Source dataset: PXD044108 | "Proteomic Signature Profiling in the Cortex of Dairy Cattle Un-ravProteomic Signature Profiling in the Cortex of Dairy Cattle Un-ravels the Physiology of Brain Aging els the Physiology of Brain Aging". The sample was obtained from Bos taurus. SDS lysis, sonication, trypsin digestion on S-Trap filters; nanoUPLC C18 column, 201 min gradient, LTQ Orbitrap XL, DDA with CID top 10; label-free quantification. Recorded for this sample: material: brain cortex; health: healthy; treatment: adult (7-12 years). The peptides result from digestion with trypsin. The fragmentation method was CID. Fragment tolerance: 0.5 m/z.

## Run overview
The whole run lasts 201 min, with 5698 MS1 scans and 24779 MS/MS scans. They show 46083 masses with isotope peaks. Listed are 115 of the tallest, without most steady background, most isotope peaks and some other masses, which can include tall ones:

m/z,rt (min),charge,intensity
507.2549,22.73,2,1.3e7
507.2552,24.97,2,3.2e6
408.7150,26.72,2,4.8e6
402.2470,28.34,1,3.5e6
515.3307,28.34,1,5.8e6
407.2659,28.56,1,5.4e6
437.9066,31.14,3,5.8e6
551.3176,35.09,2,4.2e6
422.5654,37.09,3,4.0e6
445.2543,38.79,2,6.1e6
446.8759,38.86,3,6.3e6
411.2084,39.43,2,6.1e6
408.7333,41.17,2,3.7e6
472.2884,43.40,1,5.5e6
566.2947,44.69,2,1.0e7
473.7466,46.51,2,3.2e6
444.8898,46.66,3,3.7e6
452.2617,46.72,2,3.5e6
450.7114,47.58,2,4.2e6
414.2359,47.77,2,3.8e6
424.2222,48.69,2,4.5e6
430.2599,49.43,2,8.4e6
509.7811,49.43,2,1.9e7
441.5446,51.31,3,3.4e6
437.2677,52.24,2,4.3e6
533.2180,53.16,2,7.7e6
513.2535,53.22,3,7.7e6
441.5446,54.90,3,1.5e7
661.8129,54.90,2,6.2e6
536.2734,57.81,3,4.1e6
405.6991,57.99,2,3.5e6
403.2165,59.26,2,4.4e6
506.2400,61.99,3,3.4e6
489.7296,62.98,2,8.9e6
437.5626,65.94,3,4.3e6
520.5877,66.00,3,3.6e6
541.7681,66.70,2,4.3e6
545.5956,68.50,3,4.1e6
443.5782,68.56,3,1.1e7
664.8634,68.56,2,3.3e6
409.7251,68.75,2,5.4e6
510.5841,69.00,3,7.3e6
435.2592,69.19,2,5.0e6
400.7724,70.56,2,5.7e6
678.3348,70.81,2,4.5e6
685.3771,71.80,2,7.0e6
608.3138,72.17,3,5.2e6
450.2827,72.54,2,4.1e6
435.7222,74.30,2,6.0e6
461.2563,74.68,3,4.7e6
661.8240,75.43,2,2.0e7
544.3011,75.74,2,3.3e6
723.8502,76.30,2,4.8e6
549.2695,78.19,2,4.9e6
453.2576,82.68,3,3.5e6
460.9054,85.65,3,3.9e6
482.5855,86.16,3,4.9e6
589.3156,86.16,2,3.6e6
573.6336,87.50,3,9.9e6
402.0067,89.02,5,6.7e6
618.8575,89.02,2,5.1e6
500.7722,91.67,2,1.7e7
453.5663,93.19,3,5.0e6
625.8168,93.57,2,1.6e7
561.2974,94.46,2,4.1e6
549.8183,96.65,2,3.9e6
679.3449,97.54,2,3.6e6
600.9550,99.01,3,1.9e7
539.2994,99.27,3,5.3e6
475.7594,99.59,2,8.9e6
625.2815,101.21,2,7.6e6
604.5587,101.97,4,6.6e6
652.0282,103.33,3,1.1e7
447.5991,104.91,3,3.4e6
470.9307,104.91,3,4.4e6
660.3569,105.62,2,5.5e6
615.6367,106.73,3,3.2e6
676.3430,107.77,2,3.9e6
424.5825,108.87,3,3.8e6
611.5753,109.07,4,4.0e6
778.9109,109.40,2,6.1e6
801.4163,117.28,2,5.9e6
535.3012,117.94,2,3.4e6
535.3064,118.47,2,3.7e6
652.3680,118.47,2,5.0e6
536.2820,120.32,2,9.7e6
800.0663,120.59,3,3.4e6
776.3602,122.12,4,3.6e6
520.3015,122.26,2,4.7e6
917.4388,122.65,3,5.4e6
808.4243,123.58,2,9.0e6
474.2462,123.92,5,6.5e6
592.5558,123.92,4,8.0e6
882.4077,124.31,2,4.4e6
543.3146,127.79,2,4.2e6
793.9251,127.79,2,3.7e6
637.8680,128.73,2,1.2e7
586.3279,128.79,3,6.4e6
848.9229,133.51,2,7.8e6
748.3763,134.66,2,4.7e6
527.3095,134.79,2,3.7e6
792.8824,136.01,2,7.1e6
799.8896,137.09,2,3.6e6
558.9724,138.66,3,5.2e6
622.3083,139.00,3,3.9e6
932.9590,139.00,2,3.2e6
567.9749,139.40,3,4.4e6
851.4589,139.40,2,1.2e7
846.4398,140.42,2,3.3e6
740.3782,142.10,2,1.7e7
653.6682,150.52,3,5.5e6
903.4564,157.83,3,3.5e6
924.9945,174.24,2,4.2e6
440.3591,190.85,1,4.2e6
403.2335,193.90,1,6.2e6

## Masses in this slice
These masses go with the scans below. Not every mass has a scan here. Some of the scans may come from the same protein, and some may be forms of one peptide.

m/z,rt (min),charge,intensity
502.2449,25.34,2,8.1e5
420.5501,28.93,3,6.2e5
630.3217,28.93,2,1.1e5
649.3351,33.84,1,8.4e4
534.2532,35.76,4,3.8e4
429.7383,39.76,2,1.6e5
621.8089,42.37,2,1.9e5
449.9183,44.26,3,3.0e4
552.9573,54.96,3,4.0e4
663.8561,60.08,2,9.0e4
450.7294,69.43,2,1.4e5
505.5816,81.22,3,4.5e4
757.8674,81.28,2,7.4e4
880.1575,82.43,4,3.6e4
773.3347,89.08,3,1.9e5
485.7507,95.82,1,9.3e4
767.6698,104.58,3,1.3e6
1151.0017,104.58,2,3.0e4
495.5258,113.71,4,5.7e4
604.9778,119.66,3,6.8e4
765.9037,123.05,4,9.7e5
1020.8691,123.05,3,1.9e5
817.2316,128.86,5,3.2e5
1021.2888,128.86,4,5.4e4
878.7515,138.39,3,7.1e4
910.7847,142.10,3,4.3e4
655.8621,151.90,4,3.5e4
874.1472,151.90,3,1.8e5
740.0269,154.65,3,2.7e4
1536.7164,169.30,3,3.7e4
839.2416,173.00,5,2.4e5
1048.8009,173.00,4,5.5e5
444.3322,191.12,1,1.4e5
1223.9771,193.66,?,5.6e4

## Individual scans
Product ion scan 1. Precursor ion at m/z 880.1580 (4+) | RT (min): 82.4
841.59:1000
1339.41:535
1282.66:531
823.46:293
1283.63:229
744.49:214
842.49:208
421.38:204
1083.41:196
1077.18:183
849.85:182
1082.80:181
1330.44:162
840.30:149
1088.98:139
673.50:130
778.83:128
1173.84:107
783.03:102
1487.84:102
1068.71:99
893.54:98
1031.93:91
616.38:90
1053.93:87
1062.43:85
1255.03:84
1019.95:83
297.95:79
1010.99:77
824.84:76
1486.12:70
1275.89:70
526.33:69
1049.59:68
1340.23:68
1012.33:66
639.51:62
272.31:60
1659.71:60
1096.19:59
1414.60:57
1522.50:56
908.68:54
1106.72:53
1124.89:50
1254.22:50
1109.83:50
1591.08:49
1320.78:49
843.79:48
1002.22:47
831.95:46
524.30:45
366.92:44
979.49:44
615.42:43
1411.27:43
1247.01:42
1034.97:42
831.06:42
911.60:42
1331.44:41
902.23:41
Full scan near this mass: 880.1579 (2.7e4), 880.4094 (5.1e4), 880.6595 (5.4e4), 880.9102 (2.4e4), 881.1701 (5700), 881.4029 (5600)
Best hit: VSEETESQQQWDTSKGEQVSQN(deam)GLPAEQGSPR, 0.45 or VSEETESQQQWDTSKGEQVSQ(deam)NGLPAEQGSPR, 0.05 or VSEETESQQ(deam)QWDTSKGEQVSQNGLPAEQGSPR, 0.05 or VSEETESQ(deam)QQWDTSKGEQVSQNGLPAEQGSPR, 0.05
The fragments leave the site open.
From: Spectrin beta chain (SPTBN1, A0A3Q1MXU7), if the peptide is right
Explained peaks for the leading candidate:
272.31: y2
421.38: y8 2+
526.33: y5-H2O
673.50: y6
744.49: y7
823.46: y8-H2O
841.59: y8
842.49: y8 13C
849.85: y16 2+
902.23: b16-H2O 2+
1088.98: b19 2+
1254.22: b22 2+
1255.03: y12
1282.66: b23 2+
1330.44: b24-H2O 2+
1339.41: b24 2+
1487.84: b27 2+

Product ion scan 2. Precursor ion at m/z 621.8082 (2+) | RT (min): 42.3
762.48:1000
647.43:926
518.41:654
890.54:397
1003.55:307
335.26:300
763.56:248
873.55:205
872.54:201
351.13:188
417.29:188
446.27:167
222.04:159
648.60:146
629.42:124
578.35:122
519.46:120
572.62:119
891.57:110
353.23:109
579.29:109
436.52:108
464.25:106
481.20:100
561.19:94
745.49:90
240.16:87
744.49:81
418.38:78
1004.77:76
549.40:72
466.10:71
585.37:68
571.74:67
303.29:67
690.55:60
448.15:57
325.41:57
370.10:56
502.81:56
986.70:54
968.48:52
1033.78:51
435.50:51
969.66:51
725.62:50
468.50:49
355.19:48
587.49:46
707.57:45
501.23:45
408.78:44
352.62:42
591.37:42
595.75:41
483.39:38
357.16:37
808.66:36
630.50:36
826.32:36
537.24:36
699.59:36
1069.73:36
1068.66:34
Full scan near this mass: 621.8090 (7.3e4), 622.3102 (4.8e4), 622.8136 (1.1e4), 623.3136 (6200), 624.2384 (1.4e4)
Best hit: (pyro)-QKLQDETNQR, 0.99
From: Glial fibrillary acidic protein (GFAP, Q28115)
Explained peaks:
222.04: b2-H2O
240.16: b2
303.29: y2
325.41: a3
335.26: b3-H2O
353.23: b3
417.29: y3
464.25: b4-NH3
481.20: b4
501.23: y4-NH3
518.41: y4
519.46: y4 13C
578.35: b5-H2O
629.42: y5-H2O
647.43: y5
648.60: y5 13C
725.62: b6
744.49: y6-H2O
745.49: y6-NH3
762.48: y6
763.56: y6 13C
826.32: b7
872.54: y7-H2O
873.55: y7-NH3
890.54: y7
891.57: y7 13C
1003.55: y8
1068.66: b9

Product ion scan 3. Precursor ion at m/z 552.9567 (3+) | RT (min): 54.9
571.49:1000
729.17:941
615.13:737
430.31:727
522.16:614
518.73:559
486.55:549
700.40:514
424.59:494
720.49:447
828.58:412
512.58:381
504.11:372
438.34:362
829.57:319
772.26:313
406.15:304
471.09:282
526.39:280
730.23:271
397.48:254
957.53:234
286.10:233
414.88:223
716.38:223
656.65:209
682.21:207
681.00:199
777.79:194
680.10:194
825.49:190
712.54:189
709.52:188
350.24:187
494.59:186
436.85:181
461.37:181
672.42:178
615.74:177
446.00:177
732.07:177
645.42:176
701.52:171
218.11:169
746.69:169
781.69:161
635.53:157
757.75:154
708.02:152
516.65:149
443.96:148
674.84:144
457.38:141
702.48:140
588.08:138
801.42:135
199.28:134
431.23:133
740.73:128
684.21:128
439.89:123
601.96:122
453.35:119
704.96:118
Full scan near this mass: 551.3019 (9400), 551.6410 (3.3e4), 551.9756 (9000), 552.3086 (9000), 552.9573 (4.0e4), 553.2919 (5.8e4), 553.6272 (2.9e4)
Best hit: SDKANVTLQEPQGAAK, 0.99
From: Brain enriched myelin associated protein 1 (BCAS1, F6QP30)
Explained peaks:
218.11: y2
414.88: y8 2+
522.16: y10 2+
571.49: y6 or y11 2+
656.65: b12 2+
700.40: y7
701.52: y7 13C
716.38: b7
720.49: b14 2+
828.58: y8
957.53: b9

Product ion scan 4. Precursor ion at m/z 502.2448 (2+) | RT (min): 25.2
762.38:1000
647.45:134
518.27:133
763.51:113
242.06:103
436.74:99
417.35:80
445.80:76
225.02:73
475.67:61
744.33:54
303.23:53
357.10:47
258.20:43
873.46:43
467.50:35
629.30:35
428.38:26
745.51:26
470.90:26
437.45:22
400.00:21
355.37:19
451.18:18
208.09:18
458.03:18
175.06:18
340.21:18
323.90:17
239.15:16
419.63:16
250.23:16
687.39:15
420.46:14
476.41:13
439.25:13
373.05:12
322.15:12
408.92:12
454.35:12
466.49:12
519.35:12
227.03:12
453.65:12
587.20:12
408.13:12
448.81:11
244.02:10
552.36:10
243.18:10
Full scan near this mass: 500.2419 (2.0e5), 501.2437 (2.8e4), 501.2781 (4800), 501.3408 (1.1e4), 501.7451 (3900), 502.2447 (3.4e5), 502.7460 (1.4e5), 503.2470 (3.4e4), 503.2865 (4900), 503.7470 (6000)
Compared with scan 2, the neutral mass is about 239.13 Da lighter. Shared peaks include scan 2's y2, y3, y4, y5 and y6. Moved by the same mass: scan 2's b4 to 242.06 (b2 here).
Best hit: LQDETNQR, 0.99
From: Glial fibrillary acidic protein (GFAP, Q28115)
Explained peaks:
225.02: b2-NH3
242.06: b2
303.23: y2
357.10: b3
417.35: y3
436.74: y7-H2O 2+
445.80: y7 2+
518.27: y4
519.35: y4 13C
629.30: y5-H2O
647.45: y5
744.33: y6-H2O
745.51: y6-H2O 13C
762.38: y6
763.51: y6 13C
873.46: y7-NH3

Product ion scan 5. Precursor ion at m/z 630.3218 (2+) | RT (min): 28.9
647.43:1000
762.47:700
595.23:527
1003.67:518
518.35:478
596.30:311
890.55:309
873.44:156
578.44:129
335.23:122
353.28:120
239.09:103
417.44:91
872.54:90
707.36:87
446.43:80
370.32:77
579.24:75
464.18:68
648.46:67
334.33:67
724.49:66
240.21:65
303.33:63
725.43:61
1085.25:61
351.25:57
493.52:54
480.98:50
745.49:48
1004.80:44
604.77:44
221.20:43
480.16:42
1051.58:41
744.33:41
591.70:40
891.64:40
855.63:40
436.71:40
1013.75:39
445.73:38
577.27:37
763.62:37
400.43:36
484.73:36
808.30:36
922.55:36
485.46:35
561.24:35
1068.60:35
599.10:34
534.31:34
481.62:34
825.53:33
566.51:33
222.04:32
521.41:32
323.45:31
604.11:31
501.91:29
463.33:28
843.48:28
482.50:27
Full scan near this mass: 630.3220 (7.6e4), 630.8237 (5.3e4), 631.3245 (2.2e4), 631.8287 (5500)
Against scan 2, the neutral mass is about 17.03 Da heavier. The peaks in common include scan 2's y2, y3, y4, y5, y6, y7 and y8. Moved by the same mass: that scan's b3 to 370.32, b7 to 843.48.
Best hit: QKLQDETNQR, 0.99
From: Glial fibrillary acidic protein (GFAP, Q28115)
Explained peaks:
303.33: y2
353.28: b3-NH3
370.32: b3
417.44: y3
518.35: y4
647.43: y5
648.46: y5 13C
724.49: b6-H2O
745.49: y6-NH3
762.47: y6
763.62: y6 13C
825.53: b7-H2O
843.48: b7
872.54: y7-H2O
873.44: y7-NH3
890.55: y7
891.64: y7 13C
1003.67: y8
1004.80: y8 13C
1068.60: b9-NH3

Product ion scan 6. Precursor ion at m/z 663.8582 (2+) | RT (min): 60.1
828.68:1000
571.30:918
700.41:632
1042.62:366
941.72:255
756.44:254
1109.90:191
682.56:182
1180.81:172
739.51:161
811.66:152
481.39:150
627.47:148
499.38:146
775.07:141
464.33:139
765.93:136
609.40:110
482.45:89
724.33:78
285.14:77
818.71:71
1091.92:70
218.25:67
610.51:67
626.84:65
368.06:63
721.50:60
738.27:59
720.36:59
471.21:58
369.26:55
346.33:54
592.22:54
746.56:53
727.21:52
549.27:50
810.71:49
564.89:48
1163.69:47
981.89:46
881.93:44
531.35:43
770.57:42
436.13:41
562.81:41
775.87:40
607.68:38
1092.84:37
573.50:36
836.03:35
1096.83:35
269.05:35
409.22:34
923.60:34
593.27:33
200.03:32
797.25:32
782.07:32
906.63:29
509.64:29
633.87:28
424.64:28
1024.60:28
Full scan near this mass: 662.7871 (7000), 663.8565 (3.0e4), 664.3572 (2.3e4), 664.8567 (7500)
Against scan 3, the neutral mass is about 330.15 Da lighter. The peaks in common include that scan's y2, y7 and y8. Moved by the same mass: that scan's b9 to 627.47 (b6 here).
Best hit: ANVTLQEPQGAAK, 0.99
From: Brain enriched myelin associated protein 1 (BCAS1, F6QP30)
Explained peaks:
218.25: y2
285.14: b3
346.33: y4
481.39: b5-H2O
499.38: b5
571.30: y6
609.40: b6-H2O
627.47: b6
682.56: y7-H2O
700.41: y7
739.51: b7-NH3
756.44: b7
828.68: y8
923.60: y9-H2O
941.72: y9
1024.60: y10-H2O
1042.62: y10
1163.69: b12-NH3
1180.81: b12

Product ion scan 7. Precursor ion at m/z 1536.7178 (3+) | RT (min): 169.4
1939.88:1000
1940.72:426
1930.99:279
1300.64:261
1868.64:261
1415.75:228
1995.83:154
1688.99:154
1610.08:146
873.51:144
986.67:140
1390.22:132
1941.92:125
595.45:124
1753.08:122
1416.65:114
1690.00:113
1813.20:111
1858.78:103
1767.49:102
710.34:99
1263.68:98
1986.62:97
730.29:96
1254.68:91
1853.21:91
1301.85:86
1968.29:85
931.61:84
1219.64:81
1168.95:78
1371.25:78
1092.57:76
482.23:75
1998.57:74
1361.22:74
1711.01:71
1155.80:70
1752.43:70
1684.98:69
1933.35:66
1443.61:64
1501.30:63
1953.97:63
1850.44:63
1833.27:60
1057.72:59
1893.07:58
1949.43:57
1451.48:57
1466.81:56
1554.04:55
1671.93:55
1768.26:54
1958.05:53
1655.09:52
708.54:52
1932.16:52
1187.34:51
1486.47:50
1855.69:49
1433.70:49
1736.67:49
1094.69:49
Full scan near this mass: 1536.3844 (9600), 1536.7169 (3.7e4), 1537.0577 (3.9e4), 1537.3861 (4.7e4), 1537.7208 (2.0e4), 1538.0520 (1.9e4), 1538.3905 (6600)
Best hit: VSDTVVEPYNATLSIHQLVENTDETYC(cam)IDNEALYDIC(cam)FR at M+1, 0.25 or VSDTVVEPYNATLSIHQLVEN(deam)TDETYC(cam)IDNEALYDIC(cam)FR, 0.20 or VSDTVVEPYN(deam)ATLSIHQLVENTDETYC(cam)IDNEALYDIC(cam)FR, 0.15 or VSDTVVEPYNATLSIHQ(deam)LVENTDETYC(cam)IDNEALYDIC(cam)FR, 0.10
From: Tubulin beta-3 chain (TUBB3, Q2T9S0), if the peptide is right
Explained peaks for the leading candidate:
482.23: y3
595.45: y4
708.54: y11 2+
710.34: y5
730.29: b7
873.51: y6
986.67: y7
1057.72: y8
1155.80: b21 2+
1254.68: b23-H2O 2+
1263.68: b23 2+
1300.64: y10
1415.75: y11
1416.65: y11 13C
1451.48: b26-H2O 2+
1610.08: y26 2+
1671.93: y13-NH3
1688.99: y13
1690.00: y13 13C
1752.43: y29 2+
1939.88: y32 2+
1949.43: b34 2+
1968.29: b18

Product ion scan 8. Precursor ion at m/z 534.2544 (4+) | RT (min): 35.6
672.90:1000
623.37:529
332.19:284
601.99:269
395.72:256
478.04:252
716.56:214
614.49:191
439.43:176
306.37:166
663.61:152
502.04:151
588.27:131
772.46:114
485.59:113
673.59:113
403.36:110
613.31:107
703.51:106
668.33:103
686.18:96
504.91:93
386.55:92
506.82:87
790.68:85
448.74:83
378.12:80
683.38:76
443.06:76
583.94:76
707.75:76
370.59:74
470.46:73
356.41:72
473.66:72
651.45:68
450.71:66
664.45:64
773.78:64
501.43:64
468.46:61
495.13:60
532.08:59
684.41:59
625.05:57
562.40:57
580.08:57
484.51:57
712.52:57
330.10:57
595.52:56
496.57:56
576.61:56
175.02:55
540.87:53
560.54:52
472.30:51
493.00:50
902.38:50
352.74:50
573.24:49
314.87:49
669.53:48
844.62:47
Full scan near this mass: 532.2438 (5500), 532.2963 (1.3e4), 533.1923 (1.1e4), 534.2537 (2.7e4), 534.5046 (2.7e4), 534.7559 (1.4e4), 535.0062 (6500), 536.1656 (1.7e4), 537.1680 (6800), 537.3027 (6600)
Best hit: KDPEDTASKGESVSDGQAGQK, 0.99
From: Brain enriched myelin associated protein 1 (BCAS1, F6QP30)
Explained peaks:
332.19: y3
395.72: y8 2+
403.36: y4
470.46: b4
588.27: y6
601.99: b18 3+
614.49: b12-H2O 2+
623.37: b12 2+
668.33: b6-H2O
672.90: b13 2+
703.51: y7
716.56: b14 2+
772.46: y8-H2O
844.62: b8

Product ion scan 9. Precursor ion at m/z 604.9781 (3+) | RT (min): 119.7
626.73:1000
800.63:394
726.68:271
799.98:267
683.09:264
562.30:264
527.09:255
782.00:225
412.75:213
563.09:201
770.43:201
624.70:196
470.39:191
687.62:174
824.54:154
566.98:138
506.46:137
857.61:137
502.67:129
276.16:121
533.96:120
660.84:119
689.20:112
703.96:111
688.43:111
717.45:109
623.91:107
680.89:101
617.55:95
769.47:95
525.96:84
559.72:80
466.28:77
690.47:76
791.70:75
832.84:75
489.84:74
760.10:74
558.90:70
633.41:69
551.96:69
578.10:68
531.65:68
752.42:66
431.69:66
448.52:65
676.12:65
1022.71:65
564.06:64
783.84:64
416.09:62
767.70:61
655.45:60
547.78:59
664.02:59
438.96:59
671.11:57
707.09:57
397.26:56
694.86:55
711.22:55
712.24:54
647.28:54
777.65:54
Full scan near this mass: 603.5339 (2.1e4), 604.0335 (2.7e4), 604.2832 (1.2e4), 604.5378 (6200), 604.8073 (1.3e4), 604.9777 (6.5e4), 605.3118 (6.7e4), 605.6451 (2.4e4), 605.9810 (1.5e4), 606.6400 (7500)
Best hit: VDFSLAGALN(deam)SGFKETR, 0.90
From: Glial fibrillary acidic protein (GFAP, Q28115)
Explained peaks:
276.16: y2
412.75: y7 2+
470.39: y8 2+
527.09: y9 2+
533.96: y15 3+
562.30: b5 or y10 2+
617.55: y12-H2O 2+
626.73: y12 2+
633.41: b6
683.09: y13 2+
690.47: b7
717.45: y14-H2O 2+
726.68: y14 2+
769.47: b15 2+
799.98: y15 2+
824.54: y7
857.61: y16 2+

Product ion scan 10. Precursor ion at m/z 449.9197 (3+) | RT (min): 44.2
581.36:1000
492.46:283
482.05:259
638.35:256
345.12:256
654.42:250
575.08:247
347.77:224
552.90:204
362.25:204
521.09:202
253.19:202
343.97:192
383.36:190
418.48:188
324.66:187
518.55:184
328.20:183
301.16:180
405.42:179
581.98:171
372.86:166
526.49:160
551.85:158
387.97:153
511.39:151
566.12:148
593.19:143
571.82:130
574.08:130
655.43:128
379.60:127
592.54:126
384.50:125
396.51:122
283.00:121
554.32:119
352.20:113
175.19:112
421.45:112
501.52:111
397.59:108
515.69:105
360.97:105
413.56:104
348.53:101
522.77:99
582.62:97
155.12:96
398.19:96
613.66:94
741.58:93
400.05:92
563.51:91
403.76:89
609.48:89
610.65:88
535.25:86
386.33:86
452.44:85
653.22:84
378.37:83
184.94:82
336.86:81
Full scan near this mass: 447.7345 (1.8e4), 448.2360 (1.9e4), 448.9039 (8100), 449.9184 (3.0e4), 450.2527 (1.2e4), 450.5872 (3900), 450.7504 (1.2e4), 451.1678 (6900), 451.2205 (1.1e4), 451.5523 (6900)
Best hit: AKHDIETAVHVK, 0.99
From: CAP-Gly domain containing linker protein 2 (CLIP2, A0AAA9RZZ2)
Explained peaks:
347.77: b6 2+
398.19: b7 2+
551.85: b10 2+
654.42: y6
655.43: y6 13C

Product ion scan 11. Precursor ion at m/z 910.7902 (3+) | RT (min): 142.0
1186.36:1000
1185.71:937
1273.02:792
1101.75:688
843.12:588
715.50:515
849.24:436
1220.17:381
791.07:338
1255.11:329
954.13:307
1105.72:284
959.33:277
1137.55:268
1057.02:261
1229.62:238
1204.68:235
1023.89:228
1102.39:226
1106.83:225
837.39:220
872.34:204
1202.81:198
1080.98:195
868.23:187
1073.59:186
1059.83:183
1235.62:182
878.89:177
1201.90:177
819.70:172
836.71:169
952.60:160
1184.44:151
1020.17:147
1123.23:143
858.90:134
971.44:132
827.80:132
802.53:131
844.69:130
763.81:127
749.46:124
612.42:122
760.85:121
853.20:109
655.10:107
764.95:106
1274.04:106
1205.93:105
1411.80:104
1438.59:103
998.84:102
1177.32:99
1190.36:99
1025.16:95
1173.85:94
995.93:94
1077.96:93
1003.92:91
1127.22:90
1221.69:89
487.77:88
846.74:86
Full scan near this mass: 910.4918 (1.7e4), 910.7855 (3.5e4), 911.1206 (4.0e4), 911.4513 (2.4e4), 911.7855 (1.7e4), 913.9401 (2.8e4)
Best hit: VSSSPAPVVSWLYHNEEVTAISDSR, 0.85
From: Neural cell adhesion molecule 2 (NCAM2, A0A3Q1MA33)
Explained peaks:
749.46: y7
760.85: y13 2+
791.07: y21 3+
954.13: y16 2+
1003.92: y17 2+
1077.96: b20 2+
1101.75: y19 2+
1137.55: y20 2+
1185.71: y21 2+
1273.02: y23 2+

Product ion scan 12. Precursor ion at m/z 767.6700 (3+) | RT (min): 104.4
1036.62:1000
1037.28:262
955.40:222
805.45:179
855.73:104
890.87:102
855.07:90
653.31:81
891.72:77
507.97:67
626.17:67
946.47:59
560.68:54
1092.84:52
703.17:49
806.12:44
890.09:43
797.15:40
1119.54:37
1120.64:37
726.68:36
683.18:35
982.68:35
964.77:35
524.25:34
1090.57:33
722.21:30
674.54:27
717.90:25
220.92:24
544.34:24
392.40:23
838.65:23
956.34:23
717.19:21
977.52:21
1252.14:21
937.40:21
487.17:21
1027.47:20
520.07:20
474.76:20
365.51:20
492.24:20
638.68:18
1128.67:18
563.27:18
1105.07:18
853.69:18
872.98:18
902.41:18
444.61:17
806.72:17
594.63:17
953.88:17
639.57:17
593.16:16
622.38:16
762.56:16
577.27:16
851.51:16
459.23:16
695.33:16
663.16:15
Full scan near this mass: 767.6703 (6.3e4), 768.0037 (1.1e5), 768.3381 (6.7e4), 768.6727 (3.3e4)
Best hit: TQYEAVASSNMHEAEEWYR, 0.99
From: Glial fibrillary acidic protein (GFAP, Q28115)
Explained peaks:
524.25: y3
653.31: y4
726.68: y11 2+
805.45: y13 2+
855.07: y14 2+
890.87: y15 2+
937.40: b9
955.40: y16 2+
1036.62: y17 2+
1119.54: y8

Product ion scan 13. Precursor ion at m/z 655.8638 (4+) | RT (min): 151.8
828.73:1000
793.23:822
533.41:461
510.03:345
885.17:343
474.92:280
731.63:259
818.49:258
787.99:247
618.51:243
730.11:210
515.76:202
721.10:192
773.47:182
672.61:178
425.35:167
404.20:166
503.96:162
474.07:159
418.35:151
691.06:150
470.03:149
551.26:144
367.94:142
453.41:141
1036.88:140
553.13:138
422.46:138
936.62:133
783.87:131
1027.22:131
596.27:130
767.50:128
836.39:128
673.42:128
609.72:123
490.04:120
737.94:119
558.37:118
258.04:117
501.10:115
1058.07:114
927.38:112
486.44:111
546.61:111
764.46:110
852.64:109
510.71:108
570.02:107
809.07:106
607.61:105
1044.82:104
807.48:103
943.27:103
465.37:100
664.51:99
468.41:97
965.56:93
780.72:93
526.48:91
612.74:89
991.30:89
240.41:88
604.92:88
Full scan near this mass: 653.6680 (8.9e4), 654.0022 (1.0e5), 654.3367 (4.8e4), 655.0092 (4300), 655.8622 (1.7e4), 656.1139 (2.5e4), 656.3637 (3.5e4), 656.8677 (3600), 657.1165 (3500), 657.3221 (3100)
Best hit: AVDHINTTIAPVLISSGLSVVEQEK, 0.90
From: phosphopyruvate hydratase (ENO2, A6QR19)
Explained peaks:
404.20: y3
510.03: b10-H2O 2+
533.41: y4
730.11: b14 2+
731.63: y6
793.23: y15 2+
818.49: y7
828.73: y16 2+
852.64: b8
885.17: y17 2+
965.56: b9
1044.82: b21 2+

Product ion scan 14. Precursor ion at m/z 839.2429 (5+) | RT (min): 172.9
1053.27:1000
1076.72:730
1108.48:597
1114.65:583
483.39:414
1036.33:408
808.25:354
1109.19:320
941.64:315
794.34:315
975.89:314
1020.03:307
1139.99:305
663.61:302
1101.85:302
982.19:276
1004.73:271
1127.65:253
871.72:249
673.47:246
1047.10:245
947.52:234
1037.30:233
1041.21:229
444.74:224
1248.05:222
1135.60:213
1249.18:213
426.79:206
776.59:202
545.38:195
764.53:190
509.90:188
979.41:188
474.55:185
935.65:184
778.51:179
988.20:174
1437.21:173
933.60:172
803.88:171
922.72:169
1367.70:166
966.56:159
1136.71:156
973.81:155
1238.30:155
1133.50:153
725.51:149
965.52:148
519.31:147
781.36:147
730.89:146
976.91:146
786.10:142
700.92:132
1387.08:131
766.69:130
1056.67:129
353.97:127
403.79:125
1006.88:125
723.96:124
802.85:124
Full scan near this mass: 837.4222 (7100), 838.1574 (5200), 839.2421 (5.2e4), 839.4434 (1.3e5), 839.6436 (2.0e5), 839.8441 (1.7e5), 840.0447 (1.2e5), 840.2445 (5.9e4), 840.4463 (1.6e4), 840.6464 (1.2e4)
Best hit: AVDHINTTIAPVLISSGLSVVEQEKLDNLMLDLDGTENK, 0.90
From: phosphopyruvate hydratase (ENO2, A6QR19)
Explained peaks:
483.39: b9 2+
663.61: y6
776.59: y7
965.52: b9
1004.73: y9
1053.27: y29 3+ or y18 2+
1076.72: y30 3+
1109.19: b22 2+
1114.65: y31 3+
1135.60: y10
1136.71: y10 13C
1139.99: b32 3+

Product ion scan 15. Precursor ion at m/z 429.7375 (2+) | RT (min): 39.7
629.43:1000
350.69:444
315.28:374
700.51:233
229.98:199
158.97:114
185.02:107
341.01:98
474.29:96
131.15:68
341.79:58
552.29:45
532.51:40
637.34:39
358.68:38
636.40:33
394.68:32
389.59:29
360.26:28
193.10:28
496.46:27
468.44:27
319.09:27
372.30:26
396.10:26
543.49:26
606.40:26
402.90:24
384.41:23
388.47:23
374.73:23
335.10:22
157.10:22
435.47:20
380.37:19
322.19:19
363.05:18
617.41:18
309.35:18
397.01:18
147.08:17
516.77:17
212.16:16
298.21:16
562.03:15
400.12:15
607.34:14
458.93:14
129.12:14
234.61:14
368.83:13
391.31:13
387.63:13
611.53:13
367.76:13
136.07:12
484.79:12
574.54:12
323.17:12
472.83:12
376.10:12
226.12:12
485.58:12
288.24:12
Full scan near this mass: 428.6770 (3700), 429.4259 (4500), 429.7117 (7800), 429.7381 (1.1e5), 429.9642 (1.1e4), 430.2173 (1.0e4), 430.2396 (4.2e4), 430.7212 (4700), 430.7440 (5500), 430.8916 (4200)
Best hit: SAAPSANLK, 0.99
From: Brain enriched myelin associated protein 1 (BCAS1, F6QP30)
Explained peaks:
131.15: a2
158.97: b2
229.98: b3
315.28: y6 2+
350.69: y7 2+
396.10: b5-H2O
532.51: y5
629.43: y6
700.51: y7

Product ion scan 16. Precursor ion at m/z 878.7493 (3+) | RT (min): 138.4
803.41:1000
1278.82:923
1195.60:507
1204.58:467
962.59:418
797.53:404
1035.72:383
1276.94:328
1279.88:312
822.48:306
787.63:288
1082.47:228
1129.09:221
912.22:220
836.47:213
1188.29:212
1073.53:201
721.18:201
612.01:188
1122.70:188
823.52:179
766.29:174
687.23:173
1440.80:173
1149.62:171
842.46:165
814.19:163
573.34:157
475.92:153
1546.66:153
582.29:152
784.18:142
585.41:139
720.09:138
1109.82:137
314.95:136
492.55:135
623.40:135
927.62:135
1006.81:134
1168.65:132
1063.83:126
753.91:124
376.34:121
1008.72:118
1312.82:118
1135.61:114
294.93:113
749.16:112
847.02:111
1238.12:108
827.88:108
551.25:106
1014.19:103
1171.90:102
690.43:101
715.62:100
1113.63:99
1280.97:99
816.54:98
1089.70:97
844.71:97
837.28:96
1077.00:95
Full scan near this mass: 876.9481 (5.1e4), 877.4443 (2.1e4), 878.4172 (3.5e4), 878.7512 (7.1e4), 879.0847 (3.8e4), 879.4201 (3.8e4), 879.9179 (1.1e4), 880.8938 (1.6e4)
Best hit: LLPFHLQLFQNN(deam)C(cam)GESDQDTEK, 0.40 or LLPFHLQLFQN(deam)NC(cam)GESDQDTEK, 0.40 or LLPFHLQLFQ(deam)NNC(cam)GESDQDTEK, 0.15
The fragments leave the site open.
From: ENDOD1 protein (ENDOD1, A7YY77)
Explained peaks for the leading candidate:
690.43: y12-H2O 2+
803.41: y20 3+
814.19: b13 2+
822.48: y7
823.52: y7 13C
842.46: b14 2+
962.59: b8
1014.19: y17 2+
1082.47: y18 2+
1109.82: b9
1168.65: y10
1195.60: y20-H2O 2+
1204.58: y20 2+

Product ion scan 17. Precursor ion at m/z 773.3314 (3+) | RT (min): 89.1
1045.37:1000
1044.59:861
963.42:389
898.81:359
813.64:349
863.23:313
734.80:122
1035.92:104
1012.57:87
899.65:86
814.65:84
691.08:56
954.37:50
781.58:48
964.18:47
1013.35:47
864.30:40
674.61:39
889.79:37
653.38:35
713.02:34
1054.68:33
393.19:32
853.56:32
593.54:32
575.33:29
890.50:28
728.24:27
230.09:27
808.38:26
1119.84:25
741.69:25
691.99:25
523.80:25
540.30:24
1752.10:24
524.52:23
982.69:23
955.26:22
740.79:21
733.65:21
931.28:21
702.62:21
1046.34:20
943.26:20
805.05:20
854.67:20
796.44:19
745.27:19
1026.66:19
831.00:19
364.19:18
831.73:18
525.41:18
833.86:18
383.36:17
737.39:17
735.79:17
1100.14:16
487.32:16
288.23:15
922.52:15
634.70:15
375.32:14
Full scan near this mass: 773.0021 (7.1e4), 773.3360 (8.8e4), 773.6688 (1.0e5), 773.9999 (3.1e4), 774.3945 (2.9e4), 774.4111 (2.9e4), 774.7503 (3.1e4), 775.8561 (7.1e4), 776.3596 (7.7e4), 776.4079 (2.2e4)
Relative to scan 12, the neutral mass is about 16.98 Da heavier. Shared peaks include that scan's y3 and y4. Shifted by that mass, divided by the ion's charge: that scan's y11 2+ to 734.80, y13 2+ to 813.64, y14 2+ to 863.23, y16 2+ to 963.42, y17 2+ to 1045.37.
Best hit: TQYEAVASSN(deam)M(ox)HEAEEWYR, 0.90
From: Glial fibrillary acidic protein (GFAP, Q28115)
Explained peaks:
230.09: b2
393.19: b3
524.52: y3
575.33: b5-H2O
593.54: b5
653.38: y4
733.65: b13 2+
734.80: y11 2+
813.64: y13 2+
853.56: y6
854.67: y6 13C
863.23: y14 2+
898.81: y15 2+
963.42: y16 2+
1035.92: y17-H2O 2+
1045.37: y17 2+

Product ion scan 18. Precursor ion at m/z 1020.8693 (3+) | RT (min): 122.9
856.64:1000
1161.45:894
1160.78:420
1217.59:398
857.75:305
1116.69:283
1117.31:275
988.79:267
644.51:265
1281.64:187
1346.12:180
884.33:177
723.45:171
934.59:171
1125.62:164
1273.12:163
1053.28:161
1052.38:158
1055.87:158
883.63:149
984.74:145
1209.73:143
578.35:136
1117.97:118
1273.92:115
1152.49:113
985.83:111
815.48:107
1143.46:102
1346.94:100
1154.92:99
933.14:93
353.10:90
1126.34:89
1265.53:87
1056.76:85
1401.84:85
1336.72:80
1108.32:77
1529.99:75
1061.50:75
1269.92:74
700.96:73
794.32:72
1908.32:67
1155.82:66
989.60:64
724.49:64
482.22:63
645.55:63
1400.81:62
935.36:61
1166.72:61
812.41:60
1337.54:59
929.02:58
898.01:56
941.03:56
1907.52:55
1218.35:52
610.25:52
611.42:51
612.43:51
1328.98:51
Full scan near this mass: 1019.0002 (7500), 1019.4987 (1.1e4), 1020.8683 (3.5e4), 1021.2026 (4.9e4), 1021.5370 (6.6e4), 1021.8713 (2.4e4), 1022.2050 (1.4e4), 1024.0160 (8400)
Best hit: ELQEQLAQQQVHVEMDVAKPDLTAALR, 0.99
From: Glial fibrillary acidic protein (GFAP, Q28115)
Explained peaks:
482.22: b4-H2O
578.35: y11 2+
644.51: y6
645.55: y6 13C
700.96: y13 2+
723.45: b6-H2O
812.41: b7
856.64: y8
857.75: y8 13C
883.63: y16 2+
933.14: y17 2+
984.74: y9
985.83: y9 13C
1052.38: y19-H2O 2+
1055.87: y10
1056.76: y10 13C
1061.50: y19 2+
1154.92: y11
1155.82: y11 13C
1160.78: y21 2+
1217.59: y22 2+
1265.53: b22 2+
1269.92: y12
1281.64: y23 2+
1336.72: y24-H2O 2+
1346.12: y24 2+
1529.99: y14

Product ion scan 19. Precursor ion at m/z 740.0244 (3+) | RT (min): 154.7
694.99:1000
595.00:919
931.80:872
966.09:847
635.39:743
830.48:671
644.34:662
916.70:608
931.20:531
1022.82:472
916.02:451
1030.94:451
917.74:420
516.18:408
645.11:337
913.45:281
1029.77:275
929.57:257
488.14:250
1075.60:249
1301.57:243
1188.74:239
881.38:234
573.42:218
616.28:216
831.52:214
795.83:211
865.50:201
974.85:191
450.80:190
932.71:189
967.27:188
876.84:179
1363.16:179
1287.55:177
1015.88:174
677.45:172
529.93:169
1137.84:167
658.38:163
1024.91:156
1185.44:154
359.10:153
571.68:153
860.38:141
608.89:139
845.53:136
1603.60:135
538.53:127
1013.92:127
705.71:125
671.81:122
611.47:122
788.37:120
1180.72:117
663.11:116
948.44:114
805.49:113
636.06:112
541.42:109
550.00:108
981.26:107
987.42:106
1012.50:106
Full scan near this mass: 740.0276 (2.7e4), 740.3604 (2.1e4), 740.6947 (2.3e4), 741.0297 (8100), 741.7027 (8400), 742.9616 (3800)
Best hit: GNVC(cam)QDC(cam)IQLVTDVQEALR, 0.99
From: Prosaposin (PSAP, P26779)
Explained peaks:
488.14: y4
516.18: y9 2+
538.53: b9 2+
595.00: b10 2+
616.28: y5
635.39: b11-H2O 2+
644.34: b11 2+
694.99: b12 2+
830.48: y7 or y14 2+
931.80: y8
932.71: y8 13C
966.09: b17 2+
974.85: y16 2+
1022.82: b18 2+
1030.94: y9
1075.60: b9
1188.74: b10
1287.55: b11

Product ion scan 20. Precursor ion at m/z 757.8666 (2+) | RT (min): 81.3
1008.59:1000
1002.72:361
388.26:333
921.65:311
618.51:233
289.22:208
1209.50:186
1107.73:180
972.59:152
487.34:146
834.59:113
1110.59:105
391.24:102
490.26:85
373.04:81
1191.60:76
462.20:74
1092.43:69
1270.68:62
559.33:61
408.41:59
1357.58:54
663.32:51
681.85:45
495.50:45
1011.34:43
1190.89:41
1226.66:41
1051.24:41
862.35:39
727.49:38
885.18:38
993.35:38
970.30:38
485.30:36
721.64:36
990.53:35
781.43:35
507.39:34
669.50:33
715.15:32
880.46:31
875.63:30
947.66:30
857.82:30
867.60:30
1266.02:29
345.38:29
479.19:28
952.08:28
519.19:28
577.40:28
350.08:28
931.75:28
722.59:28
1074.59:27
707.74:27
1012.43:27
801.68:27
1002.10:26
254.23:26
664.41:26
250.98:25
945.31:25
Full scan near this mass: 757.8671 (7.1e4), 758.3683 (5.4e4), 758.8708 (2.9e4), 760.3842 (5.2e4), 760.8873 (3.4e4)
Best hit: R(cit)SYVSSSEMVVGGR, 0.90
From: Glial fibrillary acidic protein (GFAP, Q28115)
Explained peaks:
289.22: y3
388.26: y4
391.24: b3-NH3
408.41: b3
487.34: y5
490.26: b4-NH3
507.39: b4
577.40: b5-NH3
618.51: y6
663.32: b6-H2O
834.59: y8
880.46: b8-NH3
921.65: y9
990.53: y10-H2O
1008.59: y10
1107.73: y11
1110.59: b10-NH3
1209.50: b11-NH3
1226.66: b11
1270.68: y12

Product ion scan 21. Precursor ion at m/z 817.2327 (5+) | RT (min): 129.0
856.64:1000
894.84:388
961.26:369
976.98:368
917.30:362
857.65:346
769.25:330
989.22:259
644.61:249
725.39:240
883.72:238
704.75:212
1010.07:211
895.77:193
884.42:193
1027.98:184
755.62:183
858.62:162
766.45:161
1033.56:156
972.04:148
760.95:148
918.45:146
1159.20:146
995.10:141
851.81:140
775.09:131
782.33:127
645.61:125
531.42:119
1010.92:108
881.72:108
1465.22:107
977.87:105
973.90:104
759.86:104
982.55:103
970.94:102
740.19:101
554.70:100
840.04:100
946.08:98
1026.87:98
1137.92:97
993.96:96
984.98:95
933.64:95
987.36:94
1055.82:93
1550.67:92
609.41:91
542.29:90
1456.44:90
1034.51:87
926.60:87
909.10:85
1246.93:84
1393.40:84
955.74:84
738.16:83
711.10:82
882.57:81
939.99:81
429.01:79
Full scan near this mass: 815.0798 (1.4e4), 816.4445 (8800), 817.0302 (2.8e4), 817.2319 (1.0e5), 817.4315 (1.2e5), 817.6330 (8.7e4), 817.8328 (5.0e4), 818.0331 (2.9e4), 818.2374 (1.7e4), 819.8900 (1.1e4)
Best hit: KIHEEEVRELQEQLAQQQVHVEMDVAKPDLTAALR at M+1, 0.60 or KIHEEEVRELQEQ(deam)LAQQQVHVEMDVAKPDLTAALR, 0.05
From: Glial fibrillary acidic protein (GFAP, Q28115), if the peptide is right
Explained peaks for the leading candidate:
429.01: y8 2+
531.42: y5
609.41: a5
644.61: y6
645.61: y6 13C
760.95: b12 2+
766.45: b6
851.81: b21 3+
856.64: y8
857.65: y8 13C
881.72: b14 2+
883.72: y16 2+
894.84: b22 3+
917.30: b15 2+
976.98: b24 3+
1033.56: b26 3+
1055.82: y10

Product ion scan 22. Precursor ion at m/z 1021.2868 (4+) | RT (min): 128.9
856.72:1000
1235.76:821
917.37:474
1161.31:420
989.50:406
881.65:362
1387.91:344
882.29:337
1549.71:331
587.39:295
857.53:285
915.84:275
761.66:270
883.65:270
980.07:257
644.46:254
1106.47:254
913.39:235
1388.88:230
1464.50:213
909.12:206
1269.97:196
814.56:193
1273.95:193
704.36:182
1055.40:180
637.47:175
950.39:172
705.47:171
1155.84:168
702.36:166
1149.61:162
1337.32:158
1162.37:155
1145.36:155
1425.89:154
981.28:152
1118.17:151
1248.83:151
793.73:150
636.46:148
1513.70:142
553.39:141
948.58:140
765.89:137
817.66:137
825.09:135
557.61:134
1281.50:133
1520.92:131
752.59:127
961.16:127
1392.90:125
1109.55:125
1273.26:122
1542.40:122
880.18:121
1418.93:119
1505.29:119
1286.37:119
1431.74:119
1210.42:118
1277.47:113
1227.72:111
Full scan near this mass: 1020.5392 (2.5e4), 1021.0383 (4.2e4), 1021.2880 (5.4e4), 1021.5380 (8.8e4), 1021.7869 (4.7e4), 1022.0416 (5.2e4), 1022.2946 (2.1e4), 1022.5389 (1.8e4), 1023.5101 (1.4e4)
Best hit: KIHEEEVRELQEQLAQ(deam)QQVHVEMDVAKPDLTAALR, 0.25 or KIHEEEVRELQEQLAQQQ(deam)VHVEMDVAKPDLTAALR, 0.20 or KIHEEEVRELQEQLAQQ(deam)QVHVEMDVAKPDLTAALR, 0.20 or KIHEEEVRELQ(deam)EQLAQQQVHVEMDVAKPDLTAALR, 0.10
The fragments leave the site open.
From: Glial fibrillary acidic protein (GFAP, Q28115), if the peptide is right
Explained peaks for the leading candidate:
637.47: b5
644.46: y6
825.09: b13 2+
856.72: y8
857.53: y8 13C
881.65: b14 2+
883.65: y16 2+
917.37: b15 2+
1161.31: y21 2+
1227.72: b20 2+
1235.76: y32 3+
1269.97: y12
1277.47: b21 2+
1520.92: b12
1549.71: b26 2+

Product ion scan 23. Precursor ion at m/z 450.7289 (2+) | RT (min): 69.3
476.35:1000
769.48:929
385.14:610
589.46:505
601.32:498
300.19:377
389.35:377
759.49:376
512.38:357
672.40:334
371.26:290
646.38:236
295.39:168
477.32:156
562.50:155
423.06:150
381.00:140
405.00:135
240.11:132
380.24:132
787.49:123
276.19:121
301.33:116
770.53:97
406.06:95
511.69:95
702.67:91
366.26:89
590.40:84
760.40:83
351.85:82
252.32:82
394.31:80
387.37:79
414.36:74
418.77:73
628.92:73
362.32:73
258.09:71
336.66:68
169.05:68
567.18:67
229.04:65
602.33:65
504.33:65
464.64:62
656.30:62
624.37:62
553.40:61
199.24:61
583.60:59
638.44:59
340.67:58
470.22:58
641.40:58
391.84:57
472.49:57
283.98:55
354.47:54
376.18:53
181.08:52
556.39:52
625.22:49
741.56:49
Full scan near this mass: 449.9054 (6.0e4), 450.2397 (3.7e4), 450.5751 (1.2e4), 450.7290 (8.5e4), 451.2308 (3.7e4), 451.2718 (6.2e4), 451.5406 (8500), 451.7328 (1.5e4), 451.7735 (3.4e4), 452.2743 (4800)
Best hit: MPAPDEKI, 0.99
From: Glycogen phosphorylase, muscle form (PYGM, P79334)
Explained peaks:
300.19: b3
371.26: y3-H2O
385.14: y7 2+ or b7 2+
389.35: y3
504.33: y4
512.38: b5
601.32: y5
602.33: y5 13C
641.40: b6
672.40: y6
769.48: y7
770.53: y7 13C

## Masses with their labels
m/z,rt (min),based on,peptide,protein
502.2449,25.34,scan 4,LQDETNQR,GFAP
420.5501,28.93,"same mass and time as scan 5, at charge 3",QKLQDETNQR,GFAP
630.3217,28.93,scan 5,QKLQDETNQR,GFAP
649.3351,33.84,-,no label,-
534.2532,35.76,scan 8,KDPEDTASKGESVSDGQAGQK,BCAS1
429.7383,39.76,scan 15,SAAPSANLK,BCAS1
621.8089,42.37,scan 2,(pyro)-QKLQDETNQR,GFAP
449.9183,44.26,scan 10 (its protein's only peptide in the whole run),AKHDIETAVHVK,CLIP2 (rests on one peptide)
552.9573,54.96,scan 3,SDKANVTLQEPQGAAK,BCAS1
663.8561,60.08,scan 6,ANVTLQEPQGAAK,BCAS1
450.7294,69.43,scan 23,MPAPDEKI,PYGM
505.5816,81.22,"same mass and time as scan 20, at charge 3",R(cit)SYVSSSEMVVGGR,GFAP
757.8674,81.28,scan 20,R(cit)SYVSSSEMVVGGR,GFAP
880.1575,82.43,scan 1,VSEETESQQQWDTSKGEQVSQN(deam)GLPAEQGSPR (only a guess),"SPTBN1, if the peptide is right"
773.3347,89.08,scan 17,TQYEAVASSN(deam)M(ox)HEAEEWYR,GFAP
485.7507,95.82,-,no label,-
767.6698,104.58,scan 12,TQYEAVASSNMHEAEEWYR,GFAP
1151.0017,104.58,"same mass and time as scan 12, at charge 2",TQYEAVASSNMHEAEEWYR,GFAP
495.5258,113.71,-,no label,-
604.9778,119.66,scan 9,VDFSLAGALN(deam)SGFKETR,GFAP
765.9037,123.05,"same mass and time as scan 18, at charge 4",ELQEQLAQQQVHVEMDVAKPDLTAALR,GFAP
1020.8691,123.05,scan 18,ELQEQLAQQQVHVEMDVAKPDLTAALR,GFAP
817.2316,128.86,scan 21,KIHEEEVRELQEQLAQQQVHVEMDVAKPDLTAALR at M+1 (uncertain),"GFAP, if the peptide is right"
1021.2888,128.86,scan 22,KIHEEEVRELQEQLAQ(deam)QQVHVEMDVAKPDLTAALR (only a guess),"GFAP, if the peptide is right"
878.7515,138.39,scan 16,LLPFHLQLFQNN(deam)C(cam)GESDQDTEK (site uncertain),ENDOD1
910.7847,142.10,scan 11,VSSSPAPVVSWLYHNEEVTAISDSR,NCAM2
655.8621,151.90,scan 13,AVDHINTTIAPVLISSGLSVVEQEK,ENO2
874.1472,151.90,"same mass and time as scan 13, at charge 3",AVDHINTTIAPVLISSGLSVVEQEK,ENO2
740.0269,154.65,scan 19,GNVC(cam)QDC(cam)IQLVTDVQEALR,PSAP
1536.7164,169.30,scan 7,VSDTVVEPYNATLSIHQLVENTDETYC(cam)IDNEALYDIC(cam)FR at M+1 (only a guess),"TUBB3, if the peptide is right"
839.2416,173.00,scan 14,AVDHINTTIAPVLISSGLSVVEQEKLDNLMLDLDGTENK,ENO2
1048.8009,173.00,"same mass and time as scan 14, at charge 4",AVDHINTTIAPVLISSGLSVVEQEKLDNLMLDLDGTENK,ENO2
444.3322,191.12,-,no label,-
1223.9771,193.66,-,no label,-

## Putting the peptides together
- Scans 2, 4, 5, 9, 12, 17, 18 and 20: 6 peptides of Glial fibrillary acidic protein (GFAP, Q28115). These scans cover residues 12-25, 46-62, 149-158, 206-232 and 236-254 of its 428 residues. Scans 21 and 22 may belong here too.
- Scans 3, 6, 8 and 15: 4 peptides of Brain enriched myelin associated protein 1 (BCAS1, F6QP30). These scans cover residues 299-319 and 354-378 of its 518 residues.
- Scans 13 and 14: 2 peptides of phosphopyruvate hydratase (ENO2, A6QR19). These scans cover residues 65-103 of its 434 residues.